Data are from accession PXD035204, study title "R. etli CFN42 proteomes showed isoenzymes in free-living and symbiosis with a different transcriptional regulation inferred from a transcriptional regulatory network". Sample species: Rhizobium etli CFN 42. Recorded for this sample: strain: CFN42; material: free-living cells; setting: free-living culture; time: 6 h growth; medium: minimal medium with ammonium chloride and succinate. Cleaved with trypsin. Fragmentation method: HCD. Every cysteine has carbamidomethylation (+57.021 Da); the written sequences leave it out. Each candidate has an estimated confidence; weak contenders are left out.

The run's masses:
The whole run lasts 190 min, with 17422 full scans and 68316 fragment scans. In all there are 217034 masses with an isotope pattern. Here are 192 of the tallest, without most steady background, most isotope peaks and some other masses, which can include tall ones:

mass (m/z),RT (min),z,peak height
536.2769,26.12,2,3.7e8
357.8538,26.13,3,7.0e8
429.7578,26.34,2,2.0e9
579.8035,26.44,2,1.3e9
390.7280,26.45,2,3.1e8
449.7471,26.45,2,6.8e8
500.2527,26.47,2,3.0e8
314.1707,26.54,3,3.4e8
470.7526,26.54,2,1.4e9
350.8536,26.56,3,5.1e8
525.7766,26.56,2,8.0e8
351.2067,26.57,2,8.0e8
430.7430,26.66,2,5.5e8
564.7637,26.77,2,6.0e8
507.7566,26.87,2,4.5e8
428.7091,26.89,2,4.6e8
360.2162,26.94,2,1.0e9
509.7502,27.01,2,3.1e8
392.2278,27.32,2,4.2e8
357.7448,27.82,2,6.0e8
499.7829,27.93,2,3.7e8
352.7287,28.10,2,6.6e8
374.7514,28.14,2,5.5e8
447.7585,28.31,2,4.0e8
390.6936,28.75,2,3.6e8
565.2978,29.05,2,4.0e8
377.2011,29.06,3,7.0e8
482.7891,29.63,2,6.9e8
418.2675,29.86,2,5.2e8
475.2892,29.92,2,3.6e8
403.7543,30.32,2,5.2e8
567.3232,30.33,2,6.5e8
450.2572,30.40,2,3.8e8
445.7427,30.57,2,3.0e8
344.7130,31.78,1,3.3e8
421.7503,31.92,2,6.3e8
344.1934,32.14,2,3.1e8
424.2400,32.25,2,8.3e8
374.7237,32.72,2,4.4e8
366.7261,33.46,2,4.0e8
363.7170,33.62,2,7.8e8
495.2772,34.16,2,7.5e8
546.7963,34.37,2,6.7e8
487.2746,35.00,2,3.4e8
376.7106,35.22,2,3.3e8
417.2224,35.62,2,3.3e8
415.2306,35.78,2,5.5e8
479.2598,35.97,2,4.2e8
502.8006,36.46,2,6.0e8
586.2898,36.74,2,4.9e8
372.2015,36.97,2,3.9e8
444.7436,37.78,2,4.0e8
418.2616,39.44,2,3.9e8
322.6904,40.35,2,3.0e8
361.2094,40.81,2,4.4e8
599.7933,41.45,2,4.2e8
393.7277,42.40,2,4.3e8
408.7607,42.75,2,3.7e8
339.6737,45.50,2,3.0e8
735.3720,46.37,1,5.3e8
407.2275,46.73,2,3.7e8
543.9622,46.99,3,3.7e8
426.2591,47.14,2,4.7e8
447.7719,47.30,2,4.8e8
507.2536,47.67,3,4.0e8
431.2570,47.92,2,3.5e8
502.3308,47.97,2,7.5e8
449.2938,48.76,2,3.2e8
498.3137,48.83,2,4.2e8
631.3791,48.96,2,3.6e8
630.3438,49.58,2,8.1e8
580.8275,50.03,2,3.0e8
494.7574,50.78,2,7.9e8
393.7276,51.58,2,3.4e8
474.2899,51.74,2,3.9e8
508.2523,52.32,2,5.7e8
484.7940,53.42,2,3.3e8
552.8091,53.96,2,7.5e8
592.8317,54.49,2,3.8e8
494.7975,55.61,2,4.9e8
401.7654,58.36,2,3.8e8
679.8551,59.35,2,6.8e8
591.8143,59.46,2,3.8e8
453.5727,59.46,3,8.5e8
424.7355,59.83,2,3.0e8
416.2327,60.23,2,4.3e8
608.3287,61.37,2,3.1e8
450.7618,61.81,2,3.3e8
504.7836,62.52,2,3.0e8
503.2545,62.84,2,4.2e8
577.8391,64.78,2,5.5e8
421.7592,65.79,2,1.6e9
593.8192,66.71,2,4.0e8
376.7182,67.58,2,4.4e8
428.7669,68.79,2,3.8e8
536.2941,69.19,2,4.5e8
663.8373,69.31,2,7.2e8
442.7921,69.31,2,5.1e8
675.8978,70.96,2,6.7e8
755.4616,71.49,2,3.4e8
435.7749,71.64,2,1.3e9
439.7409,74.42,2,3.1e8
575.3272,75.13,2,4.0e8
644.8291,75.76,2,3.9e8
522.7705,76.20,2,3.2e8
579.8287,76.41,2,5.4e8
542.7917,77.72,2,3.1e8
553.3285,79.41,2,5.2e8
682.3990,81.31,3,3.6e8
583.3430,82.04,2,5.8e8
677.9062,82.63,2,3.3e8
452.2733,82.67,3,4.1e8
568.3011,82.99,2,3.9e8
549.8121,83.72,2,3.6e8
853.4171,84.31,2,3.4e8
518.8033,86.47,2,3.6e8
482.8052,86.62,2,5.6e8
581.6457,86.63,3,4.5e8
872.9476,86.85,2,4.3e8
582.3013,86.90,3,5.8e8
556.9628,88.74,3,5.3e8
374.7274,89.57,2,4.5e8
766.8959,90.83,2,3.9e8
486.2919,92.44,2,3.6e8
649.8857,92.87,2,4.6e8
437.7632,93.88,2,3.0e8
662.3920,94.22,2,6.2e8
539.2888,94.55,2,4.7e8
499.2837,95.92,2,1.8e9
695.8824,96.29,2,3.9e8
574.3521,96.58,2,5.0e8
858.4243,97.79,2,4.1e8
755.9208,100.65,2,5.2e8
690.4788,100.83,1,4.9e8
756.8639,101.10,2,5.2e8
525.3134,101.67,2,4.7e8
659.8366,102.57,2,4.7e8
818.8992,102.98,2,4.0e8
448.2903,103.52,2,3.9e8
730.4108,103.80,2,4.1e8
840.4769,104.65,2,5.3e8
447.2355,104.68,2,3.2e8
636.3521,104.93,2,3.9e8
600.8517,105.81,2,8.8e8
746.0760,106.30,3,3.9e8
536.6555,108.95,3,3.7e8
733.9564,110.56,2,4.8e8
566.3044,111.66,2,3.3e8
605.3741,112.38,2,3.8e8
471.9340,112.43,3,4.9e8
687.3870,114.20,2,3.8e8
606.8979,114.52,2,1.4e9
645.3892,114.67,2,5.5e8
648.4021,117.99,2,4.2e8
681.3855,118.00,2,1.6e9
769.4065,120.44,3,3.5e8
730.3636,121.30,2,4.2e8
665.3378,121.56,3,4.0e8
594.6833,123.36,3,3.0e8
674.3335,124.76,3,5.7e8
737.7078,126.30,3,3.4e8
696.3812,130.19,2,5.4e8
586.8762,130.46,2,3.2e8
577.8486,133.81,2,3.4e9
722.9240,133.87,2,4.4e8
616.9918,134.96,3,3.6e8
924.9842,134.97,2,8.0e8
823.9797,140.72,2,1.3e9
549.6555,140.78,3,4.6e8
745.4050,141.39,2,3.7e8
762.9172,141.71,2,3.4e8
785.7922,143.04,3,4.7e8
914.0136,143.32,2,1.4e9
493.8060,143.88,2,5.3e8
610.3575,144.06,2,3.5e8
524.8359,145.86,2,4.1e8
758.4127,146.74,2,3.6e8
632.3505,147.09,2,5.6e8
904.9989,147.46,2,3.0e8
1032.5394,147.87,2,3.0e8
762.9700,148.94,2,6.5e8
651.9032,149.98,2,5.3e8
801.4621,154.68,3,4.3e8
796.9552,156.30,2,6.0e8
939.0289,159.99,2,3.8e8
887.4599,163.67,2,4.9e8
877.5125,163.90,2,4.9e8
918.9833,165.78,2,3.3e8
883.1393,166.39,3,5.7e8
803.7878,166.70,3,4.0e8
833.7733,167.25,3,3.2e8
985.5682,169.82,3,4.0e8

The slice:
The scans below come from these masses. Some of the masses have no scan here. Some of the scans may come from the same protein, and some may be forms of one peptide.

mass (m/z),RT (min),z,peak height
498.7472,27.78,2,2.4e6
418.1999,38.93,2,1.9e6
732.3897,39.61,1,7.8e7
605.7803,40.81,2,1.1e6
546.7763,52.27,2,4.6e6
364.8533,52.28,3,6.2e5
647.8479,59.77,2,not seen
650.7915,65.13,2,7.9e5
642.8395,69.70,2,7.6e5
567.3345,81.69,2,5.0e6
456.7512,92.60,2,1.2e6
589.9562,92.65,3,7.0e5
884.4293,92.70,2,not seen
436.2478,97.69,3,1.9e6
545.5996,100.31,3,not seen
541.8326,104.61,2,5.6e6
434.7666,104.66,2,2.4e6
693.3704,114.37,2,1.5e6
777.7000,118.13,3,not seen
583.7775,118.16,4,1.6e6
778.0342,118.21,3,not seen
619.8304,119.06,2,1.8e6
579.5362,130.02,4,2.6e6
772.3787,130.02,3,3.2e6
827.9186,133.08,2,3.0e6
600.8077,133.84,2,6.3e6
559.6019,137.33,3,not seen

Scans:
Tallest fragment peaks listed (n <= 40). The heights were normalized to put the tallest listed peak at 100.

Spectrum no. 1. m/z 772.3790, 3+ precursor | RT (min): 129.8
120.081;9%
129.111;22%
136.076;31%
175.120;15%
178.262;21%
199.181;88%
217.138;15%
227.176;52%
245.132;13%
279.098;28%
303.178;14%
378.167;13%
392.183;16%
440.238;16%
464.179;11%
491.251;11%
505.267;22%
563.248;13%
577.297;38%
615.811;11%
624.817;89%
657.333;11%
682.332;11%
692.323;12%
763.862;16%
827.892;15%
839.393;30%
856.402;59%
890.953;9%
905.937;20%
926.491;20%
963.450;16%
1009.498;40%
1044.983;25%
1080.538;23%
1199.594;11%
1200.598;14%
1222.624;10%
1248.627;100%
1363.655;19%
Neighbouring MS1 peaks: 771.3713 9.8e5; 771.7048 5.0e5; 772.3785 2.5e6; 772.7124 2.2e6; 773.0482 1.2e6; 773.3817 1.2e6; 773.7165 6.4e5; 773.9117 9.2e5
Assignment: IIYDVGGAYDPAAGIFDHHQR (99%)
What each peak is: y11 = 1248.627; y11++ = 624.817; a2 = 199.181; y16++ = 856.402; b2 = 227.176; y8 = 1009.498; y4 = 577.297; immonium Y = 136.076; y6 = 839.393; internal-YD = 279.098; y19++ = 1044.983; y9 = 1080.538; b4 = 505.267; y17++ = 905.937; b14 = 1363.655; y3 = 440.238; y18++ = 963.450; y13++ = 763.862; internal-IYD = 392.183; y1 = 175.120; y15++ = 827.892; y2 = 303.178; internal-YDV = 378.167; y5 = 692.323; y12++ = 682.332; internal-IYDV = 491.251; y11-H2O++ = 615.811; immonium F = 120.081

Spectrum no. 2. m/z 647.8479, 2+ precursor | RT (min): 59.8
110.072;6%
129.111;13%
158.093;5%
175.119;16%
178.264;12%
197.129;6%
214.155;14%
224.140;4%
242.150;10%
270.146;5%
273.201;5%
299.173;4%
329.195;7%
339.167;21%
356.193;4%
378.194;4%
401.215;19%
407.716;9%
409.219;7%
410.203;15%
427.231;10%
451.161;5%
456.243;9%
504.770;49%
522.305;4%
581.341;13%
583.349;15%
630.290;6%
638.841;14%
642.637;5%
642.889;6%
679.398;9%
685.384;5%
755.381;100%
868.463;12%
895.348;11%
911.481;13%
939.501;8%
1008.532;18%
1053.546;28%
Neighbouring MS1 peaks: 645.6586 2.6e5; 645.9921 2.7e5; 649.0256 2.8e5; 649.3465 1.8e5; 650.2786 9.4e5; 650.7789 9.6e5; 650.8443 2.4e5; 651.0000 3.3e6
Assignment: QLNALPSNQPGR (99%)
What each peak is: y7 = 755.381; y10 = 1053.546; b3-NH3 = 339.167; y1 = 175.119; b4-NH3 = 410.203; precursor-H2O++ = 638.841; a2 = 214.155; y8 = 868.463; b4 = 427.231; b2 = 242.150; y9 = 939.501; y3 = 329.195; b4-H2O = 409.219; y1-NH3 = 158.093; b5-H2O = 522.305; internal-LNA = 299.173; y7++ = 378.194; b3 = 356.193; b2-H2O = 224.140

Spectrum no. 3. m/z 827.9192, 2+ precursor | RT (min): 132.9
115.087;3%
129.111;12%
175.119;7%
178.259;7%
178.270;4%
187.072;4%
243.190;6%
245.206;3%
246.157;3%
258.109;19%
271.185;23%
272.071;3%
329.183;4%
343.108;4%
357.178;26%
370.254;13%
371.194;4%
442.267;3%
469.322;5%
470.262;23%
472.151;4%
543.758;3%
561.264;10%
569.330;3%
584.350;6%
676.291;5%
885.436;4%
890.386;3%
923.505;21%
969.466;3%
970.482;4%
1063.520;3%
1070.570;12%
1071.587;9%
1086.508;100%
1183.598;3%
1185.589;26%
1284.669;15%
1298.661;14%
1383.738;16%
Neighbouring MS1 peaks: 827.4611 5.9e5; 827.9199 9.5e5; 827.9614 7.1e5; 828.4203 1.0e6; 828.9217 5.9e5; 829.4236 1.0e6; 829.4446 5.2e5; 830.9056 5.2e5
Assignment: DAAVLVPVVDDGEEAR (99%)
What each peak is: y10 = 1086.508; b4 = 357.178; b5 = 470.262; b3 = 258.109; y12 = 1298.661; y5 = 561.264; y1 = 175.119; y6 = 676.291; b2 = 187.072; a4 = 329.183; a5 = 442.267; b6 = 569.330; y8 = 890.386; y2 = 246.157; y10++ = 543.758

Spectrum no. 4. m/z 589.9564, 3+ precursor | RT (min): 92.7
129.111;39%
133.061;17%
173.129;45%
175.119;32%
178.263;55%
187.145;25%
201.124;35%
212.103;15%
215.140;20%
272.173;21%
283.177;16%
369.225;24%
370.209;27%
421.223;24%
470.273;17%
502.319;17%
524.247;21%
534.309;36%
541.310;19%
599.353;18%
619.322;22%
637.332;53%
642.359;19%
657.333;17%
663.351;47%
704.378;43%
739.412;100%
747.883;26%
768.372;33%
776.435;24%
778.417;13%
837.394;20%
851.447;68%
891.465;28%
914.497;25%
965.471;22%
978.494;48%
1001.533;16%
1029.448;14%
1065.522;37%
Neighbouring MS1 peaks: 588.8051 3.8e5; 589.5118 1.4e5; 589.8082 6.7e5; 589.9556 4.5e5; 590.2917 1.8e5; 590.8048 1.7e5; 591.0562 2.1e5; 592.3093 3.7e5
Assignment: HGIDTIMCTPTATPPR (99%)
What each peak is: y7 = 739.412; b6 = 637.332; b7 = 768.372; y1 = 175.119; y7++ = 370.209; y3 = 369.225; b6-H2O = 619.322; b5 = 524.247; y2 = 272.173; y5 = 541.310; y6 = 642.359; y4 = 470.273; b4++ = 212.103; b9 = 1029.448
Further peaks fit a co-eluting peptide: LSSDLEIVM[Oxidation]R, charge 2, m/z 589.81; its peaks: b2 = 201.124; y3 = 421.223; y4 = 534.309; y5 = 663.351; y6 = 776.435; y7 = 891.465; y8 = 978.494; y9 = 1065.522

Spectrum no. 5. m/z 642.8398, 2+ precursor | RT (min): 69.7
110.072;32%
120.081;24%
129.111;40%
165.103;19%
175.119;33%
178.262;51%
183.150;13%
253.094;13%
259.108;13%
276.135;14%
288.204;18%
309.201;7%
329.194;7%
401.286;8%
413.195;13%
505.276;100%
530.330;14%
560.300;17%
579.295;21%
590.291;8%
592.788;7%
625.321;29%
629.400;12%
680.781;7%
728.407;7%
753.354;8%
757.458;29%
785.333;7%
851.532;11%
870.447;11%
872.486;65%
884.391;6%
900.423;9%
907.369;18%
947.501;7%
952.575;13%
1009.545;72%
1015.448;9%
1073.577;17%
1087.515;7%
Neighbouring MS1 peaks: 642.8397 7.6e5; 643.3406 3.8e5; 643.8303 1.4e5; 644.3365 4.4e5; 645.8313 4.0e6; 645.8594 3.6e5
Assignment: FQHDQVEILR (99%)
What each peak is: y8++ = 505.276; y8 = 1009.545; y7 = 872.486; y1 = 175.119; immonium H = 110.072; y6 = 757.458; immonium F = 120.081; y2 = 288.204; y9-H2O++ = 560.300; y4 = 530.330; b2 = 276.135; b3 = 413.195; internal-HD = 253.094; b2-NH3 = 259.108; y5 = 629.400; y3 = 401.286; b7 = 884.391

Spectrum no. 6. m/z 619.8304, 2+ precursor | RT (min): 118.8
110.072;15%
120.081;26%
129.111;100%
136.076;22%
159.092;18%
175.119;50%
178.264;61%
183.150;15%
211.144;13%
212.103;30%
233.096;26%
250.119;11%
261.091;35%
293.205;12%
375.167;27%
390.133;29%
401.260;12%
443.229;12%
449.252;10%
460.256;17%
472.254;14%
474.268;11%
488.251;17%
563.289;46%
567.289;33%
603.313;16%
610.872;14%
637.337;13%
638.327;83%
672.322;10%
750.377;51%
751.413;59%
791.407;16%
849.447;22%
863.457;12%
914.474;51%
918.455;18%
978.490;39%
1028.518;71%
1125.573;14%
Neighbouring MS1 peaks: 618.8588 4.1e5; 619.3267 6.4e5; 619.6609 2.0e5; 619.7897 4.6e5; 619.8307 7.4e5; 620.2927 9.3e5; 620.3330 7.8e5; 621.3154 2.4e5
Assignment: LPNYLASTGFR (99%)
What each peak is: y6 = 638.327; y9 = 1028.518; y7 = 751.413; y8 = 914.474; y1 = 175.119; y10++ = 563.289; y5 = 567.289; internal-PN = 212.103; internal-PNY = 375.167; immonium F = 120.081; immonium Y = 136.076; a4 = 460.256; b4 = 488.251; a2 = 183.150; y10 = 1125.573; b2 = 211.144

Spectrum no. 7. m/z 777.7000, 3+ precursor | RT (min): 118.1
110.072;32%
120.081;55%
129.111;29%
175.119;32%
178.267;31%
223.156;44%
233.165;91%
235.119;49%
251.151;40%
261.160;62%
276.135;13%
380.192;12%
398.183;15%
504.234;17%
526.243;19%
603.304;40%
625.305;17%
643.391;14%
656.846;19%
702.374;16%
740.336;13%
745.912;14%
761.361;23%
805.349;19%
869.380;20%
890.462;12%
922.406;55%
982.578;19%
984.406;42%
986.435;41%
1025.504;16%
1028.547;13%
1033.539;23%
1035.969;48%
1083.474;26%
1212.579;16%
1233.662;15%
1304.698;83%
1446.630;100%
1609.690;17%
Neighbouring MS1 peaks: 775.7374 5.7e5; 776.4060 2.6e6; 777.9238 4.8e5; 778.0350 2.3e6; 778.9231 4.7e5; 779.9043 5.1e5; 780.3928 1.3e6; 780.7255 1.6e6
Assignment: FLVGAPHYPEHVDESYWER (99%)
What each peak is: y11 = 1446.630; a2 = 233.165; b2 = 261.160; y14++ = 922.406; immonium F = 120.081; internal-PH = 235.119; y17++ = 1035.969; y7 = 984.406; y16++ = 986.435; y1 = 175.119; immonium H = 110.072; y8 = 1083.474; y6 = 869.380; y12++ = 805.349; y12 = 1609.690; internal-PHY = 398.183; y5 = 740.336

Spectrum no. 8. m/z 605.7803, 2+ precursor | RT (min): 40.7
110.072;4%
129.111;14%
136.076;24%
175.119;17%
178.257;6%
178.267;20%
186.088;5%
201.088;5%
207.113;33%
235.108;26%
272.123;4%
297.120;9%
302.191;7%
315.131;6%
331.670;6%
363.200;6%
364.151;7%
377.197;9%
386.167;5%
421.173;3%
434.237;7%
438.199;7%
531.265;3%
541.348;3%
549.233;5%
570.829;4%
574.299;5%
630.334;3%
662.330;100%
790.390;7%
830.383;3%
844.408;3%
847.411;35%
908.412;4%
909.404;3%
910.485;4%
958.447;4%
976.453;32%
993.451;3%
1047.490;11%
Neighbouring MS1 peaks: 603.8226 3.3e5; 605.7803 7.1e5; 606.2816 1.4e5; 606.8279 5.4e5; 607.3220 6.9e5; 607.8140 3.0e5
Assignment: YAEGQPMATSR (99%)
What each peak is: y6 = 662.330; y8 = 847.411; a2 = 207.113; y9 = 976.453; b2 = 235.108; immonium Y = 136.076; y1 = 175.119; y10 = 1047.490; internal-EGQ-H2O = 297.120; y4 = 434.237; y7 = 790.390; b3 = 364.151; internal-EGQ = 315.131; y3 = 363.200; y6++ = 331.670; b5 = 549.233; internal-AEGQ = 386.167; internal-AE = 201.088; internal-GQ = 186.088; y9-H2O = 958.447; y8-NH3 = 830.383; b4 = 421.173

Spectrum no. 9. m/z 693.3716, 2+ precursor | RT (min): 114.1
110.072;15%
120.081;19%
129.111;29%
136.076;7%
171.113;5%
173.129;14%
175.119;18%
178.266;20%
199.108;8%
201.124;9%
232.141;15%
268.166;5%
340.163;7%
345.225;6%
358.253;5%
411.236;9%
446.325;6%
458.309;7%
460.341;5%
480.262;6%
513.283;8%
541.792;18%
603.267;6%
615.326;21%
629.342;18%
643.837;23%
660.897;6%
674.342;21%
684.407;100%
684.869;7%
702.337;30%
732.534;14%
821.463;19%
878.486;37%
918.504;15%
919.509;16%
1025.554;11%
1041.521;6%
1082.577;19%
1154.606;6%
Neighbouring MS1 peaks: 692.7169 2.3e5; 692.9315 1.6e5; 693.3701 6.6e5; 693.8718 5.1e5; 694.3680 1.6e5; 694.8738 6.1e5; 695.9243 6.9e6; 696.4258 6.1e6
Assignment: VGFGFGHPELIGR (99%)
What each peak is: y6 = 684.407; y8 = 878.486; b7 = 702.337; y12++ = 643.837; y11++ = 615.326; a7 = 674.342; immonium F = 120.081; y7 = 821.463; y10 = 1082.577; y1 = 175.119; y10++ = 541.792; immonium H = 110.072; y2 = 232.141; y9 = 1025.554; y7++ = 411.236; y9++ = 513.283; y4 = 458.309; y3 = 345.225; b10 = 1041.521; b11 = 1154.606; internal-IG = 171.113

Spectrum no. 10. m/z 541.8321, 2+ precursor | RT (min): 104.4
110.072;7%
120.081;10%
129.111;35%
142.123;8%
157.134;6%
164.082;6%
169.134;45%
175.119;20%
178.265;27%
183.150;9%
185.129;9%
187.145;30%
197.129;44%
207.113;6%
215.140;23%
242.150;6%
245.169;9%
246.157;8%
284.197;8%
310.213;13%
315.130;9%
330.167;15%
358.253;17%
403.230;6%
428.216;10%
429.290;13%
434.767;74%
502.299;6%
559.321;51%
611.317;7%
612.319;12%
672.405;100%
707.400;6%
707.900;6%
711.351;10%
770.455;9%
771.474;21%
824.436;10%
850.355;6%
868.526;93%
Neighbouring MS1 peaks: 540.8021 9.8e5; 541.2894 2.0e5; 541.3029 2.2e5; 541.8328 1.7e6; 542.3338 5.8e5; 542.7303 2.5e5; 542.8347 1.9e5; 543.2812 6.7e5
Assignment: ITPVLGVVER (99%)
What each peak is: y6 = 672.405; y8 = 868.526; y8++ = 434.767; y5 = 559.321; b2-H2O = 197.129; a2 = 187.145; b2 = 215.140; y7 = 771.474; y1 = 175.119; internal-PVL = 310.213; a3 = 284.197; y3 = 403.230; y4 = 502.299

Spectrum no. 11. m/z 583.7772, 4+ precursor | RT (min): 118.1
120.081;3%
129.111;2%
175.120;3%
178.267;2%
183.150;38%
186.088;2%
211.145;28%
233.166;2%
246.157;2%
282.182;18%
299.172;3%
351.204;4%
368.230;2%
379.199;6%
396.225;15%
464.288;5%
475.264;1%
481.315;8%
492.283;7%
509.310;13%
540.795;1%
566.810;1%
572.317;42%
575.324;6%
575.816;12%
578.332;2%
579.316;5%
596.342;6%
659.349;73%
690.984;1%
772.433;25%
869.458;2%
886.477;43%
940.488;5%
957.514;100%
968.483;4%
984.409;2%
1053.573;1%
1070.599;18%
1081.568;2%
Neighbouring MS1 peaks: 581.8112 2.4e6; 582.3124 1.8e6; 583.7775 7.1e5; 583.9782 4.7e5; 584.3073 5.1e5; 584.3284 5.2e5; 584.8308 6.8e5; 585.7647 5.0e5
Assignment: no reliable match

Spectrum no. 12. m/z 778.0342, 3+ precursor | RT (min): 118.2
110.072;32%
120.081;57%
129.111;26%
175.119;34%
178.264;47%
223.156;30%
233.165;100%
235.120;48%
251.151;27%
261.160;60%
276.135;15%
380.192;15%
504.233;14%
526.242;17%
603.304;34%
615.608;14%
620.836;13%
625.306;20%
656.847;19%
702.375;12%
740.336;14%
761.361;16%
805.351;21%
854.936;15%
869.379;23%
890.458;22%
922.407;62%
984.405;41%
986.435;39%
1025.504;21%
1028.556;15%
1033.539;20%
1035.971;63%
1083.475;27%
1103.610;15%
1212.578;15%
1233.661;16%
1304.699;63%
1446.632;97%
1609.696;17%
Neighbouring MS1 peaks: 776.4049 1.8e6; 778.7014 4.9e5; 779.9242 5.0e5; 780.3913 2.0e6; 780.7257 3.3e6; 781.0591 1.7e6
Assignment: FLVGAPHYPEHVDESYWER selected as M+1 (99%)
What each peak is: a2 = 233.165; y11 = 1446.632; y17++ = 1035.971; y14++ = 922.407; b2 = 261.160; immonium F = 120.081; internal-PH = 235.120; y7 = 984.405; y16++ = 986.435; y1 = 175.119; immonium H = 110.072; y8 = 1083.475; y6 = 869.379; y12++ = 805.351; y12 = 1609.696; y5 = 740.336

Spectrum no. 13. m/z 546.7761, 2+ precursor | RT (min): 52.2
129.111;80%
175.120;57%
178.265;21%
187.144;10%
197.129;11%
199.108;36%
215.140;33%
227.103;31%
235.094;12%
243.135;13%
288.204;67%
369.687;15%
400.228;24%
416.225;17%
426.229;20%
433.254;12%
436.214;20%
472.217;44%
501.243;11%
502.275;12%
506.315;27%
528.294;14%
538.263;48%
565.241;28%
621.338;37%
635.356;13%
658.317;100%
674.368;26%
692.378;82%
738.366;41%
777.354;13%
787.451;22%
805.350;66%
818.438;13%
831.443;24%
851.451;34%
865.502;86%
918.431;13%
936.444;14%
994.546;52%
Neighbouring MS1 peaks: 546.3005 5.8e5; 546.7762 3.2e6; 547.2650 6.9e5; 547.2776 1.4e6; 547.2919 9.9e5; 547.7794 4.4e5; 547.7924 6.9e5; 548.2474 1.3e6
Assignment: RAEDGFELR (99%)
What each peak is: y2 = 288.204; b7 = 805.350; y1 = 175.120; precursor-NH3++ = 538.263; b4 = 472.217; y5 = 621.338; y8 = 936.444; b8 = 918.431; a7 = 777.354

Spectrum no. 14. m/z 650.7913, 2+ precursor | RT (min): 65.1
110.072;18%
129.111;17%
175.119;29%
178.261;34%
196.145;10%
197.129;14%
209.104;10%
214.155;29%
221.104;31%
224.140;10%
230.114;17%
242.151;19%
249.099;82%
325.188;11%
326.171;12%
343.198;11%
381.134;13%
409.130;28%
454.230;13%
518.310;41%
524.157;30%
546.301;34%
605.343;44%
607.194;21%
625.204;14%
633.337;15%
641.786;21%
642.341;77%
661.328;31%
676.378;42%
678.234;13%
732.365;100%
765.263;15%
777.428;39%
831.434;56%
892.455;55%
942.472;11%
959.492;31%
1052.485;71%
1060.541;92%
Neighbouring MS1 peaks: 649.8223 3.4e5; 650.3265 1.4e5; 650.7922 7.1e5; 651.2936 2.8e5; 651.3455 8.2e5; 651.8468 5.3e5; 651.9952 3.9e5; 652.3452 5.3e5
Assignment: [Gln->pyro-Glu]-QHCDTASPVFR (99%)
What each peak is: b2 = 249.099; y9 = 1052.485; y8 = 892.455; y5 = 605.343; y6 = 676.378; y4 = 518.310; y7 = 777.428; a2 = 221.104; b4 = 524.157; y1 = 175.119; b3 = 409.130; b5-H2O = 607.194; precursor-H2O++ = 641.786; immonium H = 110.072; b7-H2O = 765.263; b5 = 625.204; internal-PV = 197.129; a3 = 381.134; b6-H2O = 678.234
Further peaks fit a co-eluting peptide: QLTQVADGNLSR, charge 2, m/z 651.35; its peaks: b2 = 242.151; b3 = 343.198; y5 = 546.301; y6 = 661.328; y7 = 732.365; y8 = 831.434; y9 = 959.492; y10 = 1060.541

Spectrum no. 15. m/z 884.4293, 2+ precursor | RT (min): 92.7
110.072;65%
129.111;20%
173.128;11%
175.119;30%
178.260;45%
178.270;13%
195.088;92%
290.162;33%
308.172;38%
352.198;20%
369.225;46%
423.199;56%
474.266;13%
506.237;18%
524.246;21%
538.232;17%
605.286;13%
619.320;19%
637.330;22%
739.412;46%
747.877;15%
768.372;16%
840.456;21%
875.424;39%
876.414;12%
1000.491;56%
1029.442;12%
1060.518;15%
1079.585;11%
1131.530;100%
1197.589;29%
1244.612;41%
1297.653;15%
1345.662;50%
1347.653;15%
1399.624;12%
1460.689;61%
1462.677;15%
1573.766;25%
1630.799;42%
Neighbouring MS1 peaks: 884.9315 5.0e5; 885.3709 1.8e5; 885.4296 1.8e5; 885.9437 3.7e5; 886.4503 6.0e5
Same neutral mass as scan 4, at another charge and at about the same time. Recurring here: that scan's b5, b6, b7, b9, y1, y3 and y7.
Assignment: HGIDTIMCTPTATPPR (99%)
What each peak is: y10 = 1131.530; b2 = 195.088; immonium H = 110.072; y13 = 1460.689; y9 = 1000.491; b4 = 423.199; y12 = 1345.662; y3 = 369.225; y7 = 739.412; y15 = 1630.799; y11 = 1244.612; precursor-H2O++ = 875.424; b3 = 308.172; b3-H2O = 290.162; y1 = 175.119; y14 = 1573.766; b6 = 637.330; b5 = 524.246; y8 = 840.456; y3-NH3 = 352.198; b6-H2O = 619.320; b5-H2O = 506.237; b7 = 768.372; b13 = 1399.624; b9 = 1029.442

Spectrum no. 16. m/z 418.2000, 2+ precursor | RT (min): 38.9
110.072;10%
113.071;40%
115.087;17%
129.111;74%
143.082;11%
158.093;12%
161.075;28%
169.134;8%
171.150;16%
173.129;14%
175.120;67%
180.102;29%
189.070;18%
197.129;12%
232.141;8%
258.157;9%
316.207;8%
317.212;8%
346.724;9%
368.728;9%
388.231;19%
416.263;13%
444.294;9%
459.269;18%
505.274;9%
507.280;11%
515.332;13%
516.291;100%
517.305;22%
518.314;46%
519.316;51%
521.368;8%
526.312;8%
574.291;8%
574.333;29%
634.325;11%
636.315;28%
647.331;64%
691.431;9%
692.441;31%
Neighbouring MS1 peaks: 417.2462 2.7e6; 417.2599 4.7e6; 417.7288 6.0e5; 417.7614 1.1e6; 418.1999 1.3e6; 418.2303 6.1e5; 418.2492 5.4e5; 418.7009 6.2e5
Assignment: GMMGAAAAR (99%)
What each peak is: y6 = 516.291; y1 = 175.120; y7 = 647.331; a2 = 161.075; y4 = 388.231; b2 = 189.070; y5 = 459.269; y1-NH3 = 158.093

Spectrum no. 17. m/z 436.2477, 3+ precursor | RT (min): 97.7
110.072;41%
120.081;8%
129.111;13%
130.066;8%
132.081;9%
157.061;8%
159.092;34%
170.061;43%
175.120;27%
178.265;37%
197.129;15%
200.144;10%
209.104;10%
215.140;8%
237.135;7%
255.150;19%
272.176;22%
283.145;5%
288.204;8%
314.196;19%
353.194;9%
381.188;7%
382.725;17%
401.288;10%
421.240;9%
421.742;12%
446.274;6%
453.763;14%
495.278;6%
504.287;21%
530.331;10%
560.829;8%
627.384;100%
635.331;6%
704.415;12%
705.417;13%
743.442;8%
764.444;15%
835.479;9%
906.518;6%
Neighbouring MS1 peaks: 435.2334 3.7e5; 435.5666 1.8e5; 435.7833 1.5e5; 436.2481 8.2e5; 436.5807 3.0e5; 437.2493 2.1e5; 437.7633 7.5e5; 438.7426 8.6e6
Assignment: WLTAAHPEILR (99%)
What each peak is: y5 = 627.384; immonium H = 110.072; immonium W = 159.092; y1 = 175.120; a2 = 272.176; y9++ = 504.287; y5++ = 314.196; y6++ = 382.725; internal-LT-H2O = 197.129; y6 = 764.444; y8++ = 453.763; y3 = 401.288; internal-AH = 209.104; y4 = 530.331; y7 = 835.479; internal-LT = 215.140; y2 = 288.204; y10++ = 560.829; internal-TAAH = 381.188; y9-H2O++ = 495.278; y8 = 906.518

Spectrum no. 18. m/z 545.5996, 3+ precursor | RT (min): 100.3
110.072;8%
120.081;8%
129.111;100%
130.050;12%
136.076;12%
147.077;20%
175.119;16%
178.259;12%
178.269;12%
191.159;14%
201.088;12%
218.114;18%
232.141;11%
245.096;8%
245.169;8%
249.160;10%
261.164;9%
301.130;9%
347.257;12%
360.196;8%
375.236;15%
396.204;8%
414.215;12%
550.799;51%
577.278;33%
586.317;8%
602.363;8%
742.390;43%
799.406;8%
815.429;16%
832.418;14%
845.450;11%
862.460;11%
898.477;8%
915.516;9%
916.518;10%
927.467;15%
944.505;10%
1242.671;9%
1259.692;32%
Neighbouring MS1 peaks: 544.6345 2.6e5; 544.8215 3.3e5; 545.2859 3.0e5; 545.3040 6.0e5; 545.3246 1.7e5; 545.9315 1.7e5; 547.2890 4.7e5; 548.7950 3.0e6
Assignment: HYLYPEDDNLSLR (99%)
What each peak is: b4 = 577.278; y1 = 175.119; y3 = 375.236; y7 = 832.418; immonium Y = 136.076; b3 = 414.215; b2 = 301.130; b3-H2O = 396.204; y5 = 602.363; immonium H = 110.072

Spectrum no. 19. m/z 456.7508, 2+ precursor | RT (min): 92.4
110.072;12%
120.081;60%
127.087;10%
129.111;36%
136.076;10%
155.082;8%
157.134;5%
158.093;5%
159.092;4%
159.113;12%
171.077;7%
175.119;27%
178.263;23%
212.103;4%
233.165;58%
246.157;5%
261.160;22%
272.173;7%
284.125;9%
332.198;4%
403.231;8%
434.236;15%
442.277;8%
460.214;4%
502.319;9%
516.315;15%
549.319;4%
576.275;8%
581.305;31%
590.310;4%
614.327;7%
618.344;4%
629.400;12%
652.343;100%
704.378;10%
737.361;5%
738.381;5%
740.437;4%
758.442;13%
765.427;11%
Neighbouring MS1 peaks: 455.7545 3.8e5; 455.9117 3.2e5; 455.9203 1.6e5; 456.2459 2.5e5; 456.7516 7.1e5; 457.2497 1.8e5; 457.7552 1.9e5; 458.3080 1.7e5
Assignment: FLAFSTAR (99%)
What each peak is: y6 = 652.343; immonium F = 120.081; a2 = 233.165; y5 = 581.305; y1 = 175.119; b2 = 261.160; y4 = 434.236; y7 = 765.427; b7 = 738.381; y1-NH3 = 158.093; y2 = 246.157; b3 = 332.198

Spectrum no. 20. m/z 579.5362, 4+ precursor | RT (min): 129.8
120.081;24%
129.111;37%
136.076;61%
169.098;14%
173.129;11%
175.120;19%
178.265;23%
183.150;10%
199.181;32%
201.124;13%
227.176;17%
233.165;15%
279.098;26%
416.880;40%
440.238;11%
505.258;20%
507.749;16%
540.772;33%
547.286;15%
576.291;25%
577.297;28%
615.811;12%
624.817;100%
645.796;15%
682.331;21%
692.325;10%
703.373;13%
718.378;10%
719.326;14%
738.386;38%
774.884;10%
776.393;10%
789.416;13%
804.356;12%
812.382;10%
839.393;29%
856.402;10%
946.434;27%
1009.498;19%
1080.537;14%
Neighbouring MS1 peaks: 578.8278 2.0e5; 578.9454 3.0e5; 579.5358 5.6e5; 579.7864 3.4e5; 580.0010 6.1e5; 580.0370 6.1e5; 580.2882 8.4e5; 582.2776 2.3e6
Same neutral mass as scan 1, in a different charge state and at about the same time. The peaks in common include that scan's y4, y5, y6, y8, y9, y11++, y12++ and y16++.
Assignment: IIYDVGGAYDPAAGIFDHHQR (99%)
What each peak is: y11++ = 624.817; immonium Y = 136.076; y11+++ = 416.880; y9++ = 540.772; a2 = 199.181; y6 = 839.393; y4 = 577.297; internal-YD = 279.098; y10++ = 576.291; immonium F = 120.081; y12++ = 682.331; y8 = 1009.498; y1 = 175.120; b2 = 227.176; internal-PA = 169.098; y9 = 1080.537; b8 = 789.416; y11-H2O++ = 615.811; y3 = 440.238; y5 = 692.325; y16++ = 856.402; b7 = 718.378

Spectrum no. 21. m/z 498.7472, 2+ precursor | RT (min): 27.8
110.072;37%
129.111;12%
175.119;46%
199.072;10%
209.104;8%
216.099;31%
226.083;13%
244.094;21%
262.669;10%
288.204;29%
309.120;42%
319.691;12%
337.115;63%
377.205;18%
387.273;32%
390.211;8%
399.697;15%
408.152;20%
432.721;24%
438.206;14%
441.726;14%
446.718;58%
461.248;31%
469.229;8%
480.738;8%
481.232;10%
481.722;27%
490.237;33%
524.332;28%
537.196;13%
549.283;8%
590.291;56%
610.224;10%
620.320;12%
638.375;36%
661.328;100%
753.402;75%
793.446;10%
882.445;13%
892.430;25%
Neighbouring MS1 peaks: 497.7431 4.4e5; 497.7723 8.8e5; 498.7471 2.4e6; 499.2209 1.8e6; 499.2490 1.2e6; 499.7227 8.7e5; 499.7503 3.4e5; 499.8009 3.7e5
Assignment: NEDNHVIR (99%)
What each peak is: y6 = 753.402; y1 = 175.119; immonium H = 110.072; y5 = 638.375; precursor-NH3++ = 490.237; y3 = 387.273; a2 = 216.099; y2 = 288.204; y4 = 524.332; y7-H2O++ = 432.721; b2 = 244.094; y6++ = 377.205; y7++ = 441.726; b2-H2O = 226.083; y7 = 882.445; y5++ = 319.691; b5 = 610.224; y4++ = 262.669

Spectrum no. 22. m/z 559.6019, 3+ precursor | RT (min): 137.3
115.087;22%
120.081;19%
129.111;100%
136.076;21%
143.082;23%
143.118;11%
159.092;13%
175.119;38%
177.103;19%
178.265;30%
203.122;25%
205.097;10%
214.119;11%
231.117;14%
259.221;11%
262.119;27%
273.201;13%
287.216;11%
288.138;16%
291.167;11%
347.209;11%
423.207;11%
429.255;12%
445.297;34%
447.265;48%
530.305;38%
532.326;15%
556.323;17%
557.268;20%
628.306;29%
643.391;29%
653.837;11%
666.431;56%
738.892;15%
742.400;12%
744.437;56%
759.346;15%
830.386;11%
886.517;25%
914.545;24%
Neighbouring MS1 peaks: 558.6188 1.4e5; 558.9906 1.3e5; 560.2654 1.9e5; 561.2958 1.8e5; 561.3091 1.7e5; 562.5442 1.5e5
Assignment: no confident match

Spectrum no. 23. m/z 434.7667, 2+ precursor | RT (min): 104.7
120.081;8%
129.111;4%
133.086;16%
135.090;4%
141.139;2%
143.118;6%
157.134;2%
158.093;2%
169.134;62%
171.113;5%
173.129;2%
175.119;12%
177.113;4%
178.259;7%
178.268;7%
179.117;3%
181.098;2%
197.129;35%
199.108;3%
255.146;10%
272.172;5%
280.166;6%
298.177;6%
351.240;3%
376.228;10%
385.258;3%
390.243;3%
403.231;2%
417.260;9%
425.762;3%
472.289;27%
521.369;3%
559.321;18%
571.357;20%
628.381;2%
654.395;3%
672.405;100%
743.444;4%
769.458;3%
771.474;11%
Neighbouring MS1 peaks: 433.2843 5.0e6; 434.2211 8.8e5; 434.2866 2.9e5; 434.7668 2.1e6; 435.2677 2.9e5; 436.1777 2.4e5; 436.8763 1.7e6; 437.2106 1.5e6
Relative to scan 10, this peptide measures about 214.13 Da lighter. The peaks in common include scan 10's y1, y3, y5, y6 and y7.
Assignment: PVLGVVER (98%)
What each peak is: y6 = 672.405; a2 = 169.134; b2 = 197.129; y5 = 559.321; y1 = 175.119; y7 = 771.474; internal-LG-CO = 143.118; y5++ = 280.166; internal-LG = 171.113; y6-H2O = 654.395; precursor-H2O++ = 425.762; b2-H2O = 179.117; y1-NH3 = 158.093; y3 = 403.231

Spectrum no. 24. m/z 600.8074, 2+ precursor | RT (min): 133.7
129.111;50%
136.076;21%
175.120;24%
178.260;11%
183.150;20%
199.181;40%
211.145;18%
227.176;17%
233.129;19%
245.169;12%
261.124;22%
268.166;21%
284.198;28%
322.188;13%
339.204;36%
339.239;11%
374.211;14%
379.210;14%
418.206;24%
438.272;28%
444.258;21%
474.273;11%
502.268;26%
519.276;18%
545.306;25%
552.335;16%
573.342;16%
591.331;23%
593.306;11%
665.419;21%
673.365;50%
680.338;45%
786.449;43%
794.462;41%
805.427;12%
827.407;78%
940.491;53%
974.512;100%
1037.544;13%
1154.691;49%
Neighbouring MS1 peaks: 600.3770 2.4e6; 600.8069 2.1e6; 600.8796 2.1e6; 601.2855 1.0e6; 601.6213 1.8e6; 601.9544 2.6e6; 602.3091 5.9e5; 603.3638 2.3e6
Assignment: YPLFSAAEFR (99%)
What each peak is: y7 = 827.407; y8 = 940.491; y6 = 680.338; y1 = 175.120; b2 = 261.124; immonium Y = 136.076; a2 = 233.129; y9++ = 519.276; b3 = 374.211; y9 = 1037.544; y2 = 322.188; y5 = 593.306

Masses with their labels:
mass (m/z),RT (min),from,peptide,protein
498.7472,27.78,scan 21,NEDNHVIR,Beta-galactosidase (A0AAN1BGE0)
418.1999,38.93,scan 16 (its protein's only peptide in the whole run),GMMGAAAAR,FAD dependent oxidoreductase protein (A0AAN1BGT7) (rests on one peptide)
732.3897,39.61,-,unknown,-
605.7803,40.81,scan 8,YAEGQPMATSR,Beta-galactosidase (A0AAN1BGE0)
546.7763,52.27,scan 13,RAEDGFELR,Metal-dependent hydrolase protein (Q2K6Z5)
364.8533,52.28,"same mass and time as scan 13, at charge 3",RAEDGFELR,Metal-dependent hydrolase protein (Q2K6Z5)
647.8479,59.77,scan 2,QLNALPSNQPGR,hisC
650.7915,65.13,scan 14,[Gln->pyro-Glu]-QHCDTASPVFR,Beta-galactosidase (A0AAN1BGE0)
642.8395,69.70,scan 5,FQHDQVEILR,Beta-galactosidase (A0AAN1BGE0)
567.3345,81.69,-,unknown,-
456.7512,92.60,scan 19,FLAFSTAR,Beta-galactosidase (A0AAN1BGE0)
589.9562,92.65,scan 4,HGIDTIMCTPTATPPR,Beta-galactosidase (A0AAN1BGE0)
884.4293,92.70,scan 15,HGIDTIMCTPTATPPR,Beta-galactosidase (A0AAN1BGE0)
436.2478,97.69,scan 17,WLTAAHPEILR,Beta-galactosidase (A0AAN1BGE0)
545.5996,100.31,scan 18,HYLYPEDDNLSLR,hisC
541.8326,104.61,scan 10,ITPVLGVVER,"Probable NTP pyrophosphohydrolase protein, MutT/nudix family (Q2K5R9)"
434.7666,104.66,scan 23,PVLGVVER,"Probable NTP pyrophosphohydrolase protein, MutT/nudix family (Q2K5R9)"
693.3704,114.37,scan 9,VGFGFGHPELIGR,hisC
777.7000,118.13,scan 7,FLVGAPHYPEHVDESYWER,Beta-galactosidase (A0AAN1BGE0)
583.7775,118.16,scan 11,unknown,-
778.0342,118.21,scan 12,FLVGAPHYPEHVDESYWER selected as M+1,Beta-galactosidase (A0AAN1BGE0)
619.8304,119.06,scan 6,LPNYLASTGFR,"Probable NTP pyrophosphohydrolase protein, MutT/nudix family (Q2K5R9)"
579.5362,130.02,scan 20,IIYDVGGAYDPAAGIFDHHQR,Metal-dependent hydrolase protein (Q2K6Z5)
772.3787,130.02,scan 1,IIYDVGGAYDPAAGIFDHHQR,Metal-dependent hydrolase protein (Q2K6Z5)
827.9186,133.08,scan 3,DAAVLVPVVDDGEEAR,"Probable NTP pyrophosphohydrolase protein, MutT/nudix family (Q2K5R9)"
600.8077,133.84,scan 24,YPLFSAAEFR,"Probable NTP pyrophosphohydrolase protein, MutT/nudix family (Q2K5R9)"
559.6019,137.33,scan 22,unknown,-

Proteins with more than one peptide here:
- Scans 1, 13 and 20: 2 peptides of Metal-dependent hydrolase protein (RHE_CH02619, Q2K6Z5). These scans cover residues 49-69 and 241-249 of its 307 residues.
- Scans 2, 9 and 18: 3 peptides of Histidinol-phosphate aminotransferase (hisC, Q8KLC2). These scans cover residues 19-30, 61-73 and 229-241 of its 367 residues.
- Scans 3, 6, 10, 23 and 24: 5 peptides of Probable NTP pyrophosphohydrolase protein, MutT/nudix family (RHE_CH03050, Q2K5R9). These scans cover residues 9-18, 56-71 and 127-147 of its 216 residues.
- Scans 4, 5, 7, 8, 12, 14, 15, 17, 19 and 21: 8 peptides of Beta-galactosidase (NXC12_CH02733, A0AAN1BGE0). These scans cover residues 17-35, 80-106, 120-130, 230-247, 502-509 and 598-608 of its 710 residues.